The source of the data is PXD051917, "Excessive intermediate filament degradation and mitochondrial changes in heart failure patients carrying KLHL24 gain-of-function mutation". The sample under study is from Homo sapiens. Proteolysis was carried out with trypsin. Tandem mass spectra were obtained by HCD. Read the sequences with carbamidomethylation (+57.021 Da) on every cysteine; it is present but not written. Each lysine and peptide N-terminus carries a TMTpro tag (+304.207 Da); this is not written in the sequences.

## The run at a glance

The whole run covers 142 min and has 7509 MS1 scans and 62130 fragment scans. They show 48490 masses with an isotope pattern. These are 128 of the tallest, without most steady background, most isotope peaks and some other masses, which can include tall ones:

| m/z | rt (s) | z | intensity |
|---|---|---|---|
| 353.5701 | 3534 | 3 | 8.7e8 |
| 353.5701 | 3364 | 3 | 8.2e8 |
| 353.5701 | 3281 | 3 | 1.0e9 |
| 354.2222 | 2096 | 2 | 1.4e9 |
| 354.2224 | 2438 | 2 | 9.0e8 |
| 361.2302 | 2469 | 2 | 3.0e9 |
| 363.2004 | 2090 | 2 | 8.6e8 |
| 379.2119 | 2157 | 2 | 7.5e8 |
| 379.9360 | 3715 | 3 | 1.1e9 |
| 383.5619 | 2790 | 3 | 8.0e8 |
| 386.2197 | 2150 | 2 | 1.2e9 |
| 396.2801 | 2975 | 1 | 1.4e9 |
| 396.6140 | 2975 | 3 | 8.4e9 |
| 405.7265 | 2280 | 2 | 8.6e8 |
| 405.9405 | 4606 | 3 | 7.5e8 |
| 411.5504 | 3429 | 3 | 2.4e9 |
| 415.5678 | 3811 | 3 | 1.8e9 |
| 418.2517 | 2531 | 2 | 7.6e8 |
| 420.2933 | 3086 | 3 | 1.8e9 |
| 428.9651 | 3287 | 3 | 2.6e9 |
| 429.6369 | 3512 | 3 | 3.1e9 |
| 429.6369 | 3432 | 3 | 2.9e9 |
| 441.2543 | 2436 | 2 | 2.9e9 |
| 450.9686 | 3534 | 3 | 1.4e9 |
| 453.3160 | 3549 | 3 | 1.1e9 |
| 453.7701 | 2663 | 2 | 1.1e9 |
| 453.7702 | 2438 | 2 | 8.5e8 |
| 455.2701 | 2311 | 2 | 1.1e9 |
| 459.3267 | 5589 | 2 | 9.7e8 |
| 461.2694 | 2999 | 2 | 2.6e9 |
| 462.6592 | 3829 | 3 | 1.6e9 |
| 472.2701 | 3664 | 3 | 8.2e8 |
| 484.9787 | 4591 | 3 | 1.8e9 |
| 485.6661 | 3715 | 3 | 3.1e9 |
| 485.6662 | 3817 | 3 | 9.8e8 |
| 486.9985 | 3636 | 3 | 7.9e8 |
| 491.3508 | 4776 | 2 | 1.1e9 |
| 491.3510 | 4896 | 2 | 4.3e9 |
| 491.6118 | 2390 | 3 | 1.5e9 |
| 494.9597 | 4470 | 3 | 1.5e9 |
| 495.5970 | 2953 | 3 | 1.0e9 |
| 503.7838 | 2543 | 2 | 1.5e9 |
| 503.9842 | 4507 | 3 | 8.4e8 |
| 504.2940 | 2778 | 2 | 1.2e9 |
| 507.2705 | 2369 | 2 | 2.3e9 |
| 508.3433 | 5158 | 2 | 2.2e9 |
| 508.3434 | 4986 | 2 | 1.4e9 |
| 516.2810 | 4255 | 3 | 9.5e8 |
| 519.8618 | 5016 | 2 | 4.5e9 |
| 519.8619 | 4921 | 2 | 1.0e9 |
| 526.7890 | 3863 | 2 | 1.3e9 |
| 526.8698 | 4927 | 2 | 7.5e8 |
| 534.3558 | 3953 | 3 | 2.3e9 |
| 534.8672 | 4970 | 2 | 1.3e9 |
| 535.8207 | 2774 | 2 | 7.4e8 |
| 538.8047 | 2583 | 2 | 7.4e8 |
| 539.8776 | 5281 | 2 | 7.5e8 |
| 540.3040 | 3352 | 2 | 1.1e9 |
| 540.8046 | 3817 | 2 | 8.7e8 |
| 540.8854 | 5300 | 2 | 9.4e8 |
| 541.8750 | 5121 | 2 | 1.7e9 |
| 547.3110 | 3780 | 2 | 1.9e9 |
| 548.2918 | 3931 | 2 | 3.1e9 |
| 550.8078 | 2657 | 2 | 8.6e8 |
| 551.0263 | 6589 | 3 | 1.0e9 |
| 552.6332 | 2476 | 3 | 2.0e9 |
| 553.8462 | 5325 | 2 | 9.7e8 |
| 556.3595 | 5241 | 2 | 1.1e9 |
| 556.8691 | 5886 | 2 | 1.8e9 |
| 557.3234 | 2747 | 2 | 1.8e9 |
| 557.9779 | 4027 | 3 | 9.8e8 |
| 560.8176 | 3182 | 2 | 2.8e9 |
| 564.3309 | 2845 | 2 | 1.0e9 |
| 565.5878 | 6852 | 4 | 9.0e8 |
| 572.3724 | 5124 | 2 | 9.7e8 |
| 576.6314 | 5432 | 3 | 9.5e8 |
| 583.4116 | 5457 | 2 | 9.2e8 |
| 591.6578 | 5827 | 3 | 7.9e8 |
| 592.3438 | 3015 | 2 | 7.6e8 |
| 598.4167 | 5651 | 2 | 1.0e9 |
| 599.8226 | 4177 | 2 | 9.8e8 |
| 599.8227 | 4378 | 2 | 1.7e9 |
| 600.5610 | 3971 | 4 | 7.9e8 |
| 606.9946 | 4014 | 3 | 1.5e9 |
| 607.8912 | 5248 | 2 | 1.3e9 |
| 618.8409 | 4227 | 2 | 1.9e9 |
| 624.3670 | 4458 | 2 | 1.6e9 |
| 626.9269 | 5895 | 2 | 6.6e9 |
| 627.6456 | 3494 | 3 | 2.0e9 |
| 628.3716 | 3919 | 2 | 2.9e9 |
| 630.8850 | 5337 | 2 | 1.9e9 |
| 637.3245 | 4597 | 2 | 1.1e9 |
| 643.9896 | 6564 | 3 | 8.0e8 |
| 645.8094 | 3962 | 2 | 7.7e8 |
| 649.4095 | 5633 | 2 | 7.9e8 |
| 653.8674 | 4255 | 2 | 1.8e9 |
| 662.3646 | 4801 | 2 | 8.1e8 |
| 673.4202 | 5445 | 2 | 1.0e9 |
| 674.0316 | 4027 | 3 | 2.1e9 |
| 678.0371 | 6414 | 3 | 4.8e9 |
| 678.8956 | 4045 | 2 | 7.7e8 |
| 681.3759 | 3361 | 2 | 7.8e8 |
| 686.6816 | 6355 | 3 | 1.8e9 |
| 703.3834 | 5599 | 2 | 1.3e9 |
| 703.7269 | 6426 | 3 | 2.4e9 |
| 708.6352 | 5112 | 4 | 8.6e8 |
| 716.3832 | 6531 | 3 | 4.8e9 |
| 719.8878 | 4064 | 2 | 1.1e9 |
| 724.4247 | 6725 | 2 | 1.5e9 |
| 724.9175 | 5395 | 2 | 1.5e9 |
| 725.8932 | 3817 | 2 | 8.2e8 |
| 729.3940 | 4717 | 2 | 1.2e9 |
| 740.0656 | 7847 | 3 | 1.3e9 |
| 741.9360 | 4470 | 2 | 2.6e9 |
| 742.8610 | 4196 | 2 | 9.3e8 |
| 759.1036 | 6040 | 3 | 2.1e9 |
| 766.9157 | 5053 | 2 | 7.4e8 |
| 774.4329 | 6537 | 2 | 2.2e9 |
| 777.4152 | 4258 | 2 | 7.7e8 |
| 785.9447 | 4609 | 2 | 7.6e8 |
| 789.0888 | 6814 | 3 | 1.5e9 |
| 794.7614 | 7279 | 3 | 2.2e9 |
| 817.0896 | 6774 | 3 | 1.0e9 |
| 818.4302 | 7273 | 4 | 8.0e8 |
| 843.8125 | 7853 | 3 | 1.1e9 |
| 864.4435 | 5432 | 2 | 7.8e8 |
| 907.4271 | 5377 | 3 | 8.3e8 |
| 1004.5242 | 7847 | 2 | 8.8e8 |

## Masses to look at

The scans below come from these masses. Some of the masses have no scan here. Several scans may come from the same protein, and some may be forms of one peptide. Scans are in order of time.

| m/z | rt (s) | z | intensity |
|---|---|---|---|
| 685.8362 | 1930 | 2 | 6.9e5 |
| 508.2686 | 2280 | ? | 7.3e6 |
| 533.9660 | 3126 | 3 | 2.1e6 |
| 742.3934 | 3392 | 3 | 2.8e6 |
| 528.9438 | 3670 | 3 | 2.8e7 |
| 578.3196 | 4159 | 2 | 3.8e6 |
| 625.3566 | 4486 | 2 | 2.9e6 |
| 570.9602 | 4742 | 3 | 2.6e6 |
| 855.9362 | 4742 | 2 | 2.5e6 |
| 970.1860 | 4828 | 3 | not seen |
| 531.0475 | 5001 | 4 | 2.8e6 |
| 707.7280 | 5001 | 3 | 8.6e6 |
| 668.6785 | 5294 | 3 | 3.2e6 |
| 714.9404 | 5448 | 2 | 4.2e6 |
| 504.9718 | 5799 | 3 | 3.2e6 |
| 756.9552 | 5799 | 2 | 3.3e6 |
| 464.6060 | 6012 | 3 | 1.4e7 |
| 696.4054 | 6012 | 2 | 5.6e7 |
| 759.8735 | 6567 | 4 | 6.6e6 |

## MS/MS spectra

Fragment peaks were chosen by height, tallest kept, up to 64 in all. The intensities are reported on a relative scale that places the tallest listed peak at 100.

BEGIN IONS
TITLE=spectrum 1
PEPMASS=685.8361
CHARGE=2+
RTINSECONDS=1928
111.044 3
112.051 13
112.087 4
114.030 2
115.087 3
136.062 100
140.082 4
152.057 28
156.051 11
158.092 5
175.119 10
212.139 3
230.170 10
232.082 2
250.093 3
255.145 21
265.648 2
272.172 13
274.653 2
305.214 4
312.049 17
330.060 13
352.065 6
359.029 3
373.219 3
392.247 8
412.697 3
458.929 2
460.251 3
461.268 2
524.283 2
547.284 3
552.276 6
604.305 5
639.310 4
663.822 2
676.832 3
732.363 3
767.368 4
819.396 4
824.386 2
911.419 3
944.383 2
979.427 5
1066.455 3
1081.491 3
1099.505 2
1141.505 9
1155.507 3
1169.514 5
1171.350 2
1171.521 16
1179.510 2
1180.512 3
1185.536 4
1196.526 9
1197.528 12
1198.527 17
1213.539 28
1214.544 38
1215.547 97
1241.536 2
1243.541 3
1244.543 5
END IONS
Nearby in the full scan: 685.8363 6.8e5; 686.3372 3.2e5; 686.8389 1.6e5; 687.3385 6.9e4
Call: SCSQGSSTPR
Conf.: 99%
Protein: Lysine-specific demethylase 5A (KDM5A, P29375)
Assignments: 175.119 y1 | 272.172 y2 | 373.219 y3 | 460.251 y4 | 547.284 y5 | 604.305 y6 | 732.363 y7 | 819.396 y8 | 979.427 y9 | 392.247 b1 | 552.276 b2 | 639.310 b3 | 767.368 b4 | 824.386 b5 | 911.419 b6 | 1099.505 b8 | 158.092 y1-NH3 | 255.145 y2-NH3 | 1081.491 b8-H2O | 524.283 a2 | 676.832 prec-H2O(2+) | 112.087 immonium R-NH3 | 305.214 intact tag

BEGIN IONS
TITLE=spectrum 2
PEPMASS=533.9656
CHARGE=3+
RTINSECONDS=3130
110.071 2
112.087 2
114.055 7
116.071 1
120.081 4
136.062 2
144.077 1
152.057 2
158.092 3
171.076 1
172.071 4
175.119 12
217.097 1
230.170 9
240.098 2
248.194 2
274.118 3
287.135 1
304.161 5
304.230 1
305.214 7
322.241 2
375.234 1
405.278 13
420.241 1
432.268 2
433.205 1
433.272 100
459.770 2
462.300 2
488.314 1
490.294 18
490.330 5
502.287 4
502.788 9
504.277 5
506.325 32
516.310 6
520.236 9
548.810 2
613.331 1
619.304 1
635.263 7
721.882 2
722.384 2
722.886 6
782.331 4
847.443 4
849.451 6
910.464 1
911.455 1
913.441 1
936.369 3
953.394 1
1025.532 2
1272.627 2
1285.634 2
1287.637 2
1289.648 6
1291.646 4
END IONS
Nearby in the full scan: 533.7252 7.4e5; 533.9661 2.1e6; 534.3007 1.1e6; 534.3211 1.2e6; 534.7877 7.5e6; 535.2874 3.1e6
Call: DKEDEVTR
Conf.: 90%
Protein: Lysine-specific demethylase 5A (KDM5A, P29375)
Assignments: 175.119 y1 | 375.234 y3 | 504.277 y4 | 619.304 y5 | 420.241 b1 | 548.810 b4(2+) | 613.331 b5(2+) | 158.092 y1-NH3 | 112.087 immonium R-NH3 | 305.214 intact tag

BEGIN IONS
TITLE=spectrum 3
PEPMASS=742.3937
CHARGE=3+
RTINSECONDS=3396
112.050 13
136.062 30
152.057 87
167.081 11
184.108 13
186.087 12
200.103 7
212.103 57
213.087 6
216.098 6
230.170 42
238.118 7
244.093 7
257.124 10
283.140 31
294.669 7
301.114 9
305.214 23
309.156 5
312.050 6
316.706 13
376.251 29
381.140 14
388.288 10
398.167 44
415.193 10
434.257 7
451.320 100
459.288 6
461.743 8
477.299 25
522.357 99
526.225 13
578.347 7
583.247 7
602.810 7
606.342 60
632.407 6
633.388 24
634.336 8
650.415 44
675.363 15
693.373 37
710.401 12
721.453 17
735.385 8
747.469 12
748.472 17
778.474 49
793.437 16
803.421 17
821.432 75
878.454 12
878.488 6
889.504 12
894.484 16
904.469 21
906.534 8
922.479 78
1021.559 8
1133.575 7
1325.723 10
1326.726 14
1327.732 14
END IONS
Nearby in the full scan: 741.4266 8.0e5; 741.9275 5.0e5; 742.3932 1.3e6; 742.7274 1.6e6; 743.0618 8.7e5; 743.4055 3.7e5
Call: ATESQTPNADQGAQAK
Conf.: 99%
Protein: Trophinin (TRO, Q12816)
Assignments: 451.320 y1 | 522.357 y2 | 650.415 y3 | 721.453 y4 | 778.474 y5 | 906.534 y6 | 1021.559 y7 | 376.251 b1 | 477.299 b2 | 606.342 b3 | 693.373 b4 | 821.432 b5 | 922.479 b6 | 1133.575 b8 | 632.407 y3-H2O | 633.388 y3-NH3 | 889.504 y6-NH3 | 459.288 b2-H2O | 675.363 b4-H2O | 803.421 b5-H2O | 904.469 b6-H2O | 578.347 a3 | 793.437 a5 | 894.484 a6 | 184.108 int. PN-CO | 186.087 int. NA | 200.103 int. AQ | 212.103 int. PN | 216.098 int. SQ | 244.093 int. DQ | 257.124 int. QGA | 283.140 int. PNA | 301.114 int. NAD | 398.167 int. PNAD | 526.225 int. PNADQ | 583.247 int. PNADQG | 305.214 intact tag

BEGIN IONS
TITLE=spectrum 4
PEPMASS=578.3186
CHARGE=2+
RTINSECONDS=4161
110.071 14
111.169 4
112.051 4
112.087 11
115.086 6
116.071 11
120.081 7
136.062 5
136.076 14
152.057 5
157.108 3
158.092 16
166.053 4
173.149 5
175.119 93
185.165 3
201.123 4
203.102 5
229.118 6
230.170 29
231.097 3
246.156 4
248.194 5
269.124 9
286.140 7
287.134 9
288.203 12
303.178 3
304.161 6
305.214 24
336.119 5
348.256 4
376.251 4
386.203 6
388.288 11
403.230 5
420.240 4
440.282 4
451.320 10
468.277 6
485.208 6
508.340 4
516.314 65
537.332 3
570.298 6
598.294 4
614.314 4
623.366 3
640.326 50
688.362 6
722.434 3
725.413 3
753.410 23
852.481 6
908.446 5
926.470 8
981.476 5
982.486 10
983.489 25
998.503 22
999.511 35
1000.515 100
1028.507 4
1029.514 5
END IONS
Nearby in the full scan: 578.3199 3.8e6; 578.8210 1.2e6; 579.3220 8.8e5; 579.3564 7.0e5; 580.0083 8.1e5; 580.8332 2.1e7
Call: YGDIVER
Conf.: 99%
Protein: DNA-directed RNA polymerase III subunit RPC1 (POLR3A, O14802)
Assignments: 175.119 y1 | 304.161 y2 | 403.230 y3 | 516.314 y4 | 688.362 y6 | 468.277 b1 | 640.326 b3 | 753.410 b4 | 852.481 b5 | 157.108 y1-H2O | 158.092 y1-NH3 | 287.134 y2-NH3 | 386.203 y3-NH3 | 614.314 y5-NH3 | 440.282 a1 | 725.413 a4 | 286.140 int. GDI | 112.087 immonium R-NH3 | 136.076 immonium Y | 305.214 intact tag

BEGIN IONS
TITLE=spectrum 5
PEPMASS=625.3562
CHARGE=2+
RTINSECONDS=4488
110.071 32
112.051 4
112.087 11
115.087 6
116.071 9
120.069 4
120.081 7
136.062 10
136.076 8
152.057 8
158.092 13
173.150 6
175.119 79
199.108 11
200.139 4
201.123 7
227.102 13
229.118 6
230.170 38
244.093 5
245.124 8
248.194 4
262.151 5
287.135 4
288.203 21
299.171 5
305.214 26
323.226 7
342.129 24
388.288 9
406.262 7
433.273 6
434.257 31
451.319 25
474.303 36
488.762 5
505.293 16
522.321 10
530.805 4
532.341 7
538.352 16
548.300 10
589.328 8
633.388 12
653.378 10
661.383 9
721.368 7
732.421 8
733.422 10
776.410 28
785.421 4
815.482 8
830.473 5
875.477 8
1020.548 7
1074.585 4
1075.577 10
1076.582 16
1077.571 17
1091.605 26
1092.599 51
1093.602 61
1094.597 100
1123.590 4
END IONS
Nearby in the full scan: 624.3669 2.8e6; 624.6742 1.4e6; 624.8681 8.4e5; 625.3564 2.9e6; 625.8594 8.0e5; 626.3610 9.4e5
Call: GAVEDVISR
Conf.: 99%
Protein: NF-kappa-B-repressing factor (NKRF, O15226)
Assignments: 175.119 y1 | 262.151 y2 | 474.303 y4 | 589.328 y5 | 433.273 b2 | 532.341 b3 | 661.383 b4 | 776.410 b5 | 875.477 b6 | 158.092 y1-NH3 | 245.124 y2-NH3 | 633.388 a4 | 112.087 immonium R-NH3 | 305.214 intact tag

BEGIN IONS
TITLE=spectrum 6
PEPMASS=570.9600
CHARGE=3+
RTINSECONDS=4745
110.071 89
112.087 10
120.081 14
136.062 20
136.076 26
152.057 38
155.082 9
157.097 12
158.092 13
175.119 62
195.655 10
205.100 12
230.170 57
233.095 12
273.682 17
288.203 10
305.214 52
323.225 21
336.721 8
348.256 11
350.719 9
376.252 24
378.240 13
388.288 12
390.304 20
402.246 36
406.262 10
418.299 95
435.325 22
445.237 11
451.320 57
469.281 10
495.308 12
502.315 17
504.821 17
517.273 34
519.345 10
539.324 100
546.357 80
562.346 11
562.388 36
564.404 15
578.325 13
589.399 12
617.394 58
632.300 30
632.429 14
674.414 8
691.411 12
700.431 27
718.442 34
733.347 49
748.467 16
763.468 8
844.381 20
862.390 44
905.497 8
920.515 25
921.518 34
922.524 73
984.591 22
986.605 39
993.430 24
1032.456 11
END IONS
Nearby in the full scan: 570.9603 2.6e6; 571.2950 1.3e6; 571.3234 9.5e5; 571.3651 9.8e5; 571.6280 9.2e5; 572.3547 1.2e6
Call: LQATMETDDNIR
Conf.: 99%
Protein: Lipopolysaccharide-responsive and beige-like anchor protein (LRBA, P50851)
Assignments: 175.119 y1 | 288.203 y2 | 402.246 y3 | 517.273 y4 | 632.300 y5 | 733.347 y6 | 862.390 y7 | 993.430 y8 | 418.299 b1 | 546.357 b2 | 617.394 b3 | 718.442 b4 | 158.092 y1-NH3 | 844.381 y7-H2O | 700.431 b4-H2O | 390.304 a1 | 589.399 a3 | 112.087 immonium R-NH3 | 305.214 intact tag

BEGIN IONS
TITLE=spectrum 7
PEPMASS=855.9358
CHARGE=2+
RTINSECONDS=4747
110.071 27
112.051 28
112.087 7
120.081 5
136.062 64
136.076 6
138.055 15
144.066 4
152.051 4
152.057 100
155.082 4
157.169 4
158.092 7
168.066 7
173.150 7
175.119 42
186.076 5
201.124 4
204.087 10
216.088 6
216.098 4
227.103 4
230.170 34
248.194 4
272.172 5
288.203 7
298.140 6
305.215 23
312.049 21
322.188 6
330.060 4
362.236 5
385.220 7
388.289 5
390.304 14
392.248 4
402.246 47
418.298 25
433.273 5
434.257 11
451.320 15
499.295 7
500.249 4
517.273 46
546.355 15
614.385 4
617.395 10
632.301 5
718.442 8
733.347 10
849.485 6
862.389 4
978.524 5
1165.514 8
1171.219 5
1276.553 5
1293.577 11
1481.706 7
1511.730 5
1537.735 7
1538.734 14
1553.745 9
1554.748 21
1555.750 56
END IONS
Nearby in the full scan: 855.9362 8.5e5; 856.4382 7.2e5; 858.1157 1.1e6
Same neutral mass as scan 6, in a different charge state and at about the same time. The peaks in common include scan 6's b4, y1, y2, y3, y4, y5, y6 and y7.
Call: LQATMETDDNIR
Conf.: 99%
Protein: Lipopolysaccharide-responsive and beige-like anchor protein (LRBA, P50851)
Assignments: 175.119 y1 | 288.203 y2 | 402.246 y3 | 517.273 y4 | 632.301 y5 | 733.347 y6 | 862.389 y7 | 1165.514 y10 | 1293.577 y11 | 418.298 b1 | 546.355 b2 | 617.395 b3 | 718.442 b4 | 849.485 b5 | 978.524 b6 | 158.092 y1-NH3 | 385.220 y3-NH3 | 500.249 y4-NH3 | 1276.553 y11-NH3 | 390.304 a1 | 112.087 immonium R-NH3 | 305.215 intact tag

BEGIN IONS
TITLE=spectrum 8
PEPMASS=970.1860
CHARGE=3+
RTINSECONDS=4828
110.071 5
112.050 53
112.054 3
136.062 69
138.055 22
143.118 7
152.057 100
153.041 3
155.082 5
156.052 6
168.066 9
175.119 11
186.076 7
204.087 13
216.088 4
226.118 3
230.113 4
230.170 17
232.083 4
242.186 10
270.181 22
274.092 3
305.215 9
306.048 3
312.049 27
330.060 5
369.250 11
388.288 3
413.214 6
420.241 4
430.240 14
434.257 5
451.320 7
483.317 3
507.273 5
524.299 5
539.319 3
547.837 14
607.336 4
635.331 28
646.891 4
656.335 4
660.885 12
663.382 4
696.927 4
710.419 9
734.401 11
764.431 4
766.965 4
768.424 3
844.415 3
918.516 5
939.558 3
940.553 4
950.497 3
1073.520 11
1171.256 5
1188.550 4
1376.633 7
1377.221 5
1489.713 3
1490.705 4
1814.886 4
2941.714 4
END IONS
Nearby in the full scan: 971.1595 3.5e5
Call: EKVEPEVLSTDTQTSPEPGTR
Conf.: 99%
Protein: Lysine-specific demethylase 5A (KDM5A, P29375)
Assignments: 175.119 y1 | 430.240 y4 | 656.335 y6 | 844.415 y8 | 1073.520 y10 | 1188.550 y11 | 1376.633 y13 | 1489.713 y14 | 1814.886 y17 | 434.257 b1 | 483.317 b3(2+) | 547.837 b4(2+) | 660.885 b6(2+) | 710.419 b7(2+) | 766.965 b8(2+) | 918.516 b11(2+) | 413.214 y4-NH3 | 305.215 intact tag | 1490.705 y14 iso1

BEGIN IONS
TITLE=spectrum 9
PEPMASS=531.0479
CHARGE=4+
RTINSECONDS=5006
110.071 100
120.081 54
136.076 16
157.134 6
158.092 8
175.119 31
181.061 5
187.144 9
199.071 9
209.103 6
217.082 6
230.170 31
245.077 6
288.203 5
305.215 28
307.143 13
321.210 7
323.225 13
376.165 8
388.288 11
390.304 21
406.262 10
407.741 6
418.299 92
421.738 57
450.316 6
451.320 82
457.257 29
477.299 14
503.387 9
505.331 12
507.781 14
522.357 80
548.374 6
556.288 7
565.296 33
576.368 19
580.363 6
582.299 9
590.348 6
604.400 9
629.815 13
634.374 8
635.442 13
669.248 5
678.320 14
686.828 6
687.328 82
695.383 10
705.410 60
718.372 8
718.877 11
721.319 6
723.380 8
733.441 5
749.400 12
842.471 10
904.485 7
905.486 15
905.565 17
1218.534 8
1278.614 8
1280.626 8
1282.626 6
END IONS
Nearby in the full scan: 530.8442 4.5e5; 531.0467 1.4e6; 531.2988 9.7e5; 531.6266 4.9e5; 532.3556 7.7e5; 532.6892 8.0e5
Call: TAVEHATDEDILAK
Conf.: 99%
Protein: a variant or close relative of Lipopolysaccharide-responsive and beige-like anchor protein (LRBA, P50851)
Assignments: 451.320 y1 | 522.357 y2 | 635.442 y3 | 406.262 b1 | 477.299 b2 | 576.368 b3 | 705.410 b4 | 842.471 b5 | 421.738 b5(2+) | 457.257 b6(2+) | 507.781 b7(2+) | 565.296 b8(2+) | 629.815 b9(2+) | 687.328 b10(2+) | 505.331 y2-NH3 | 556.288 b8-H2O(2+) | 678.320 b10-H2O(2+) | 548.374 a3 | 199.071 int. TD-H2O | 209.103 int. HA | 217.082 int. TD | 245.077 int. DE | 110.071 immonium H | 305.215 intact tag

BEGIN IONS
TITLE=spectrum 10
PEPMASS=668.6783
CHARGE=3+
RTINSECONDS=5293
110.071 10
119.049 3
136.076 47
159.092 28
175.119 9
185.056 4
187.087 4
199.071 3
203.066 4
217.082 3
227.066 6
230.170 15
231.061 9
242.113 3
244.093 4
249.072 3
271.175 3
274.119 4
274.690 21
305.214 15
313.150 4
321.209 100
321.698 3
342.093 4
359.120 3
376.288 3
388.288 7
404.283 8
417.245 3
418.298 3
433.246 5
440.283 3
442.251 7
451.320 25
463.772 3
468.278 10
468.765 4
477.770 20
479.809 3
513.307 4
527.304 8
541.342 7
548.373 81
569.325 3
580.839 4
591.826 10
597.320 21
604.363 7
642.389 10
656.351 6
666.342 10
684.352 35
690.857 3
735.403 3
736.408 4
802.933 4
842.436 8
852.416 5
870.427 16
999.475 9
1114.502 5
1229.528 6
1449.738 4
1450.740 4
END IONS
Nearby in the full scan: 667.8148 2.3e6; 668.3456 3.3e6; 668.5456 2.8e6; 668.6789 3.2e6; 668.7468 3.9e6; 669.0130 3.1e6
Call: YESWEDDQVPK
Conf.: 99%
Protein: Lipopolysaccharide-responsive and beige-like anchor protein (LRBA, P50851)
Assignments: 451.320 y1 | 548.373 y2 | 274.690 y2(2+) | 468.278 b1 | 597.320 b2 | 684.352 b3 | 870.427 b4 | 999.475 b5 | 1114.502 b6 | 1229.528 b7 | 666.342 b3-H2O | 852.416 b4-H2O | 440.283 a1 | 569.325 a2 | 656.351 a3 | 842.436 a4 | 199.071 int. ES-H2O | 203.066 int. DD-CO | 217.082 int. ES | 231.061 int. DD | 244.093 int. DQ | 274.119 int. SW | 359.120 int. DDQ | 136.076 immonium Y | 159.092 immonium W | 305.214 intact tag

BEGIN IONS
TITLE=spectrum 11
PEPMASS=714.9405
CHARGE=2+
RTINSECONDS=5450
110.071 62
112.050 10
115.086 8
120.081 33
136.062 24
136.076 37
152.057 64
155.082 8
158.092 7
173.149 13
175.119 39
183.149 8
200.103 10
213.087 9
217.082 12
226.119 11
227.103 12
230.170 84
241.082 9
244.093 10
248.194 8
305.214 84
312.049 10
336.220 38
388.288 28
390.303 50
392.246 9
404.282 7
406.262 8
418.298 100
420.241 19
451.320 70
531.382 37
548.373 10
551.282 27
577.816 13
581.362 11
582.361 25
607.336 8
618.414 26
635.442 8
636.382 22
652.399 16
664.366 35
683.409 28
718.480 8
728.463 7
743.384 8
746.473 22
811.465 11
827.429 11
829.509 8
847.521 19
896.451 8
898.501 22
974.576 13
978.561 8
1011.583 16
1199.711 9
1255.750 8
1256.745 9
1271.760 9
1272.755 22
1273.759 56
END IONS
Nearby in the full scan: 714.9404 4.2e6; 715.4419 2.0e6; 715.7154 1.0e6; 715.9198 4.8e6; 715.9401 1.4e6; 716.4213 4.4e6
Call: LLSQTMK
Conf.: 99%
Protein: Lipopolysaccharide-responsive and beige-like anchor protein (LRBA, P50851)
Assignments: 451.320 y1 | 582.361 y2 | 683.409 y3 | 811.465 y4 | 898.501 y5 | 1011.583 y6 | 418.298 b1 | 531.382 b2 | 618.414 b3 | 746.473 b4 | 847.521 b5 | 978.561 b6 | 728.463 b4-H2O | 829.509 b5-H2O | 390.303 a1 | 718.480 a4 | 305.214 intact tag

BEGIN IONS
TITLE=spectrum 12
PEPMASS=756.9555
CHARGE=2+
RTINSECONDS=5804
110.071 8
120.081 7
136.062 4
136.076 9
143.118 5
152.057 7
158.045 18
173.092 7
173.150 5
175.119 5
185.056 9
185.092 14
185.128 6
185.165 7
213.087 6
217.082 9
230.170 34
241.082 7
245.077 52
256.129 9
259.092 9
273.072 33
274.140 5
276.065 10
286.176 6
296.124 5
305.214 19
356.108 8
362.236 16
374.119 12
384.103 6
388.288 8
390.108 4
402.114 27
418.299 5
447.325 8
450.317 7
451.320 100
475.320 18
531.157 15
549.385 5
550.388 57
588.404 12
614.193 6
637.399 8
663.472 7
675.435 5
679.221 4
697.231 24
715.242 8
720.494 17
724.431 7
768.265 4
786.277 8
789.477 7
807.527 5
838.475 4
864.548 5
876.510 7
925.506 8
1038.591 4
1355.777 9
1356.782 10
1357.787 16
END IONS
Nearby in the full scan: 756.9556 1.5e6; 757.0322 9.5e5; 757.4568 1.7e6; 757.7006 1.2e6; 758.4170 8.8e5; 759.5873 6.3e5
Call: GILSNSWK
Conf.: 99%
Protein: Nuclear cap-binding protein subunit 3 (NCBP3, Q53F19)
Assignments: 451.320 y1 | 637.399 y2 | 724.431 y3 | 838.475 y4 | 925.506 y5 | 1038.591 y6 | 362.236 b1 | 475.320 b2 | 588.404 b3 | 675.435 b4 | 789.477 b5 | 876.510 b6 | 447.325 a2 | 305.214 intact tag

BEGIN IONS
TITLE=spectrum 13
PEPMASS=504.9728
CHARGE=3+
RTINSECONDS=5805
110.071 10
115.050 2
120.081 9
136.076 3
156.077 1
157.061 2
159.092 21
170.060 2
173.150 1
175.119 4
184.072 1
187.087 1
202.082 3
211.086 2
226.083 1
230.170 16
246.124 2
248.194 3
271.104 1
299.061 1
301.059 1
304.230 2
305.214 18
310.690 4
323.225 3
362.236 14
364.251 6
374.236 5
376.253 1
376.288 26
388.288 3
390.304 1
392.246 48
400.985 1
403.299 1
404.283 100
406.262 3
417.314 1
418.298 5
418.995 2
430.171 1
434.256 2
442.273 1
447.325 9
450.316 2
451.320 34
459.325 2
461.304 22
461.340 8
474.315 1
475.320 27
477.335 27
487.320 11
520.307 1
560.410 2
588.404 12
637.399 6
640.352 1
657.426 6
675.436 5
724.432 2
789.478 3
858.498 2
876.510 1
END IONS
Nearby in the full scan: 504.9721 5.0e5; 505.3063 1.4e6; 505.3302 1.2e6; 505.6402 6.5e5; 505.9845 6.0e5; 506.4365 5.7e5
Same neutral mass as scan 12, in a different charge state and at about the same time. Recurring here: scan 12's b2, b3, b4, b5, b6, y1, y2 and y3.
Call: GILSNSWK
Conf.: 99%
Protein: Nuclear cap-binding protein subunit 3 (NCBP3, Q53F19)
Assignments: 451.320 y1 | 637.399 y2 | 724.432 y3 | 362.236 b1 | 475.320 b2 | 588.404 b3 | 675.436 b4 | 789.478 b5 | 876.510 b6 | 310.690 y2-NH3(2+) | 657.426 b4-H2O | 858.498 b6-H2O | 447.325 a2 | 560.410 a3 | 159.092 immonium W | 305.214 intact tag

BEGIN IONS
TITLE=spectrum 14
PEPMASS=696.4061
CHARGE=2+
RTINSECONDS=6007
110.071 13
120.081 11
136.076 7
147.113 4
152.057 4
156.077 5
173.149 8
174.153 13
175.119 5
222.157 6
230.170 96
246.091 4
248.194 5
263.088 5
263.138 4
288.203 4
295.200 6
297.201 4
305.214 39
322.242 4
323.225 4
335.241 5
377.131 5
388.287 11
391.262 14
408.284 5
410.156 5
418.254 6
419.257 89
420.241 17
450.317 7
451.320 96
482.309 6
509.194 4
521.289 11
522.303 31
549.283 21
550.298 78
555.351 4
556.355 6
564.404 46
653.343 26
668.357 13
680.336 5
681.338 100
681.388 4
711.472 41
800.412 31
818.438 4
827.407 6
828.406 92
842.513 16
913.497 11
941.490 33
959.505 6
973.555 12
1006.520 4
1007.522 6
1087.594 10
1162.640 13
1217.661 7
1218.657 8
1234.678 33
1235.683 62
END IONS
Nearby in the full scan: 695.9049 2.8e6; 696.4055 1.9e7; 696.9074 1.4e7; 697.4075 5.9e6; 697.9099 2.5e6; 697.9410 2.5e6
Call: no peptide assigned

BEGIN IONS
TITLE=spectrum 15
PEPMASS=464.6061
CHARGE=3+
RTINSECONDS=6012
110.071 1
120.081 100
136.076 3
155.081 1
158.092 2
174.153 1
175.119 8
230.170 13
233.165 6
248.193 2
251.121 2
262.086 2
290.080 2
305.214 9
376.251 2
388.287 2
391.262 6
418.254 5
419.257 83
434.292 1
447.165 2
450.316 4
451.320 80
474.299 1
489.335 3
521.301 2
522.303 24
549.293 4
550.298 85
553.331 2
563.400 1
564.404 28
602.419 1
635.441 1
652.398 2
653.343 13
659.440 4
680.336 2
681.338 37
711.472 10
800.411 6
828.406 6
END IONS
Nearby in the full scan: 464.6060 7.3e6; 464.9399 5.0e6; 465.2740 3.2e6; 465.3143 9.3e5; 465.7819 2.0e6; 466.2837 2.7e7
Call: SSDSFLK
Conf.: 35%
Alternative assignments: anything else (65%)
Protein: Sperm flagellar protein 2 (SPEF2, Q9C093), if the peptide is right
Assignments: 451.320 y1 | 564.404 y2 | 711.472 y3 | 681.338 b4 | 828.406 b5 | 434.292 y1-NH3 | 653.343 a4 | 800.411 a5 | 120.081 immonium F | 305.214 intact tag

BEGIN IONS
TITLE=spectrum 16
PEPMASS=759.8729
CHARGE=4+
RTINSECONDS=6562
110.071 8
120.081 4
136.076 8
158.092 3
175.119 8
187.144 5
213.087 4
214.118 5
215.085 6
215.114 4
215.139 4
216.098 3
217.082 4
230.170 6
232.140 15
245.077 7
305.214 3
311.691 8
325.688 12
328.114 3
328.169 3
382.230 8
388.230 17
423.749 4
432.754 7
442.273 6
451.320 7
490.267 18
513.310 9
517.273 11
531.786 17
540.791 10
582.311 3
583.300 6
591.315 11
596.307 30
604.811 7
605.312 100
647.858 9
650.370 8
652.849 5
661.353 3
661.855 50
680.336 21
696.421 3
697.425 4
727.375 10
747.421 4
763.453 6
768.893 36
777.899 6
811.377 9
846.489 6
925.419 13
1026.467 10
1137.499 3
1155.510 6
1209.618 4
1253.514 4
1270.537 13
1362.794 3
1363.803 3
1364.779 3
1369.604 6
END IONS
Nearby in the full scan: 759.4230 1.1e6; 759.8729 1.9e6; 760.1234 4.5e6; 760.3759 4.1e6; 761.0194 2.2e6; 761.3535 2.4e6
Call: HAHLTDTEIMTLVDETNMYEGVGR
Conf.: 99%
Protein: Prefoldin subunit 1 (PFDN1, O60925)
Assignments: 175.119 y1 | 232.140 y2 | 388.230 y4 | 517.273 y5 | 680.336 y6 | 811.377 y7 | 925.419 y8 | 1026.467 y9 | 1155.510 y10 | 1270.537 y11 | 1369.604 y12 | 442.273 b1 | 513.310 b2 | 650.370 b3 | 325.688 b3(2+) | 763.453 b4 | 382.230 b4(2+) | 432.754 b5(2+) | 490.267 b6(2+) | 540.791 b7(2+) | 1209.618 b8 | 605.312 b8(2+) | 661.855 b9(2+) | 727.375 b10(2+) | 777.899 b11(2+) | 158.092 y1-NH3 | 215.114 y2-NH3 | 1253.514 y11-NH3 | 846.489 b5-H2O | 423.749 b5-H2O(2+) | 531.786 b7-H2O(2+) | 596.307 b8-H2O(2+) | 652.849 b9-H2O(2+) | 768.893 b11-H2O(2+) | 187.144 int. LT-CO | 214.118 int. GVG | 215.139 int. LT | 216.098 int. TN | 217.082 int. TD | 245.077 int. DE | 110.071 immonium H | 136.076 immonium Y | 305.214 intact tag

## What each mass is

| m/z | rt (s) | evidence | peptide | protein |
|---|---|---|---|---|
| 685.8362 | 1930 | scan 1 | SCSQGSSTPR | KDM5A |
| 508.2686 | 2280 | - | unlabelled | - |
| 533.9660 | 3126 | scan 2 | DKEDEVTR | KDM5A |
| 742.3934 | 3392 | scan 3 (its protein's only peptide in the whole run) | ATESQTPNADQGAQAK | TRO (rests on one peptide) |
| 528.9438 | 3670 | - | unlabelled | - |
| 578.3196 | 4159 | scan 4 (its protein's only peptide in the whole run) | YGDIVER | POLR3A (rests on one peptide) |
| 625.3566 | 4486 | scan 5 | GAVEDVISR | NKRF |
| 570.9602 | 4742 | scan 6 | LQATMETDDNIR | LRBA |
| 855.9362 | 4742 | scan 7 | LQATMETDDNIR | LRBA |
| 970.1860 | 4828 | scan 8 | EKVEPEVLSTDTQTSPEPGTR | KDM5A |
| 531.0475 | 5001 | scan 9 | TAVEHATDEDILAK | a variant or close relative of LRBA |
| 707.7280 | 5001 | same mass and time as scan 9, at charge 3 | TAVEHATDEDILAK | a variant or close relative of LRBA |
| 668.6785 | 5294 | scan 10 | YESWEDDQVPK | LRBA |
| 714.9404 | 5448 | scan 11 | LLSQTMK | LRBA |
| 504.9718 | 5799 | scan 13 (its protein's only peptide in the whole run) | GILSNSWK | NCBP3 (rests on one peptide) |
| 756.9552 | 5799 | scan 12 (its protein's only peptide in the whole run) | GILSNSWK | NCBP3 (rests on one peptide) |
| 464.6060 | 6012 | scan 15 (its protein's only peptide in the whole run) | SSDSFLK (only a guess) | SPEF2, if the peptide is right (rests on one peptide) |
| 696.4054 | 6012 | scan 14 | unlabelled | - |
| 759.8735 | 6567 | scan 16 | HAHLTDTEIMTLVDETNMYEGVGR | PFDN1 |

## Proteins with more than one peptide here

- Scans 1, 2 and 8: 3 peptides of Lysine-specific demethylase 5A (KDM5A, P29375). These scans cover residues 190-210, 257-264 and 1408-1417 of its 1690 residues.
- Scans 6, 7, 9, 10 and 11: 4 peptides of Lipopolysaccharide-responsive and beige-like anchor protein (LRBA, P50851) or of its close relatives.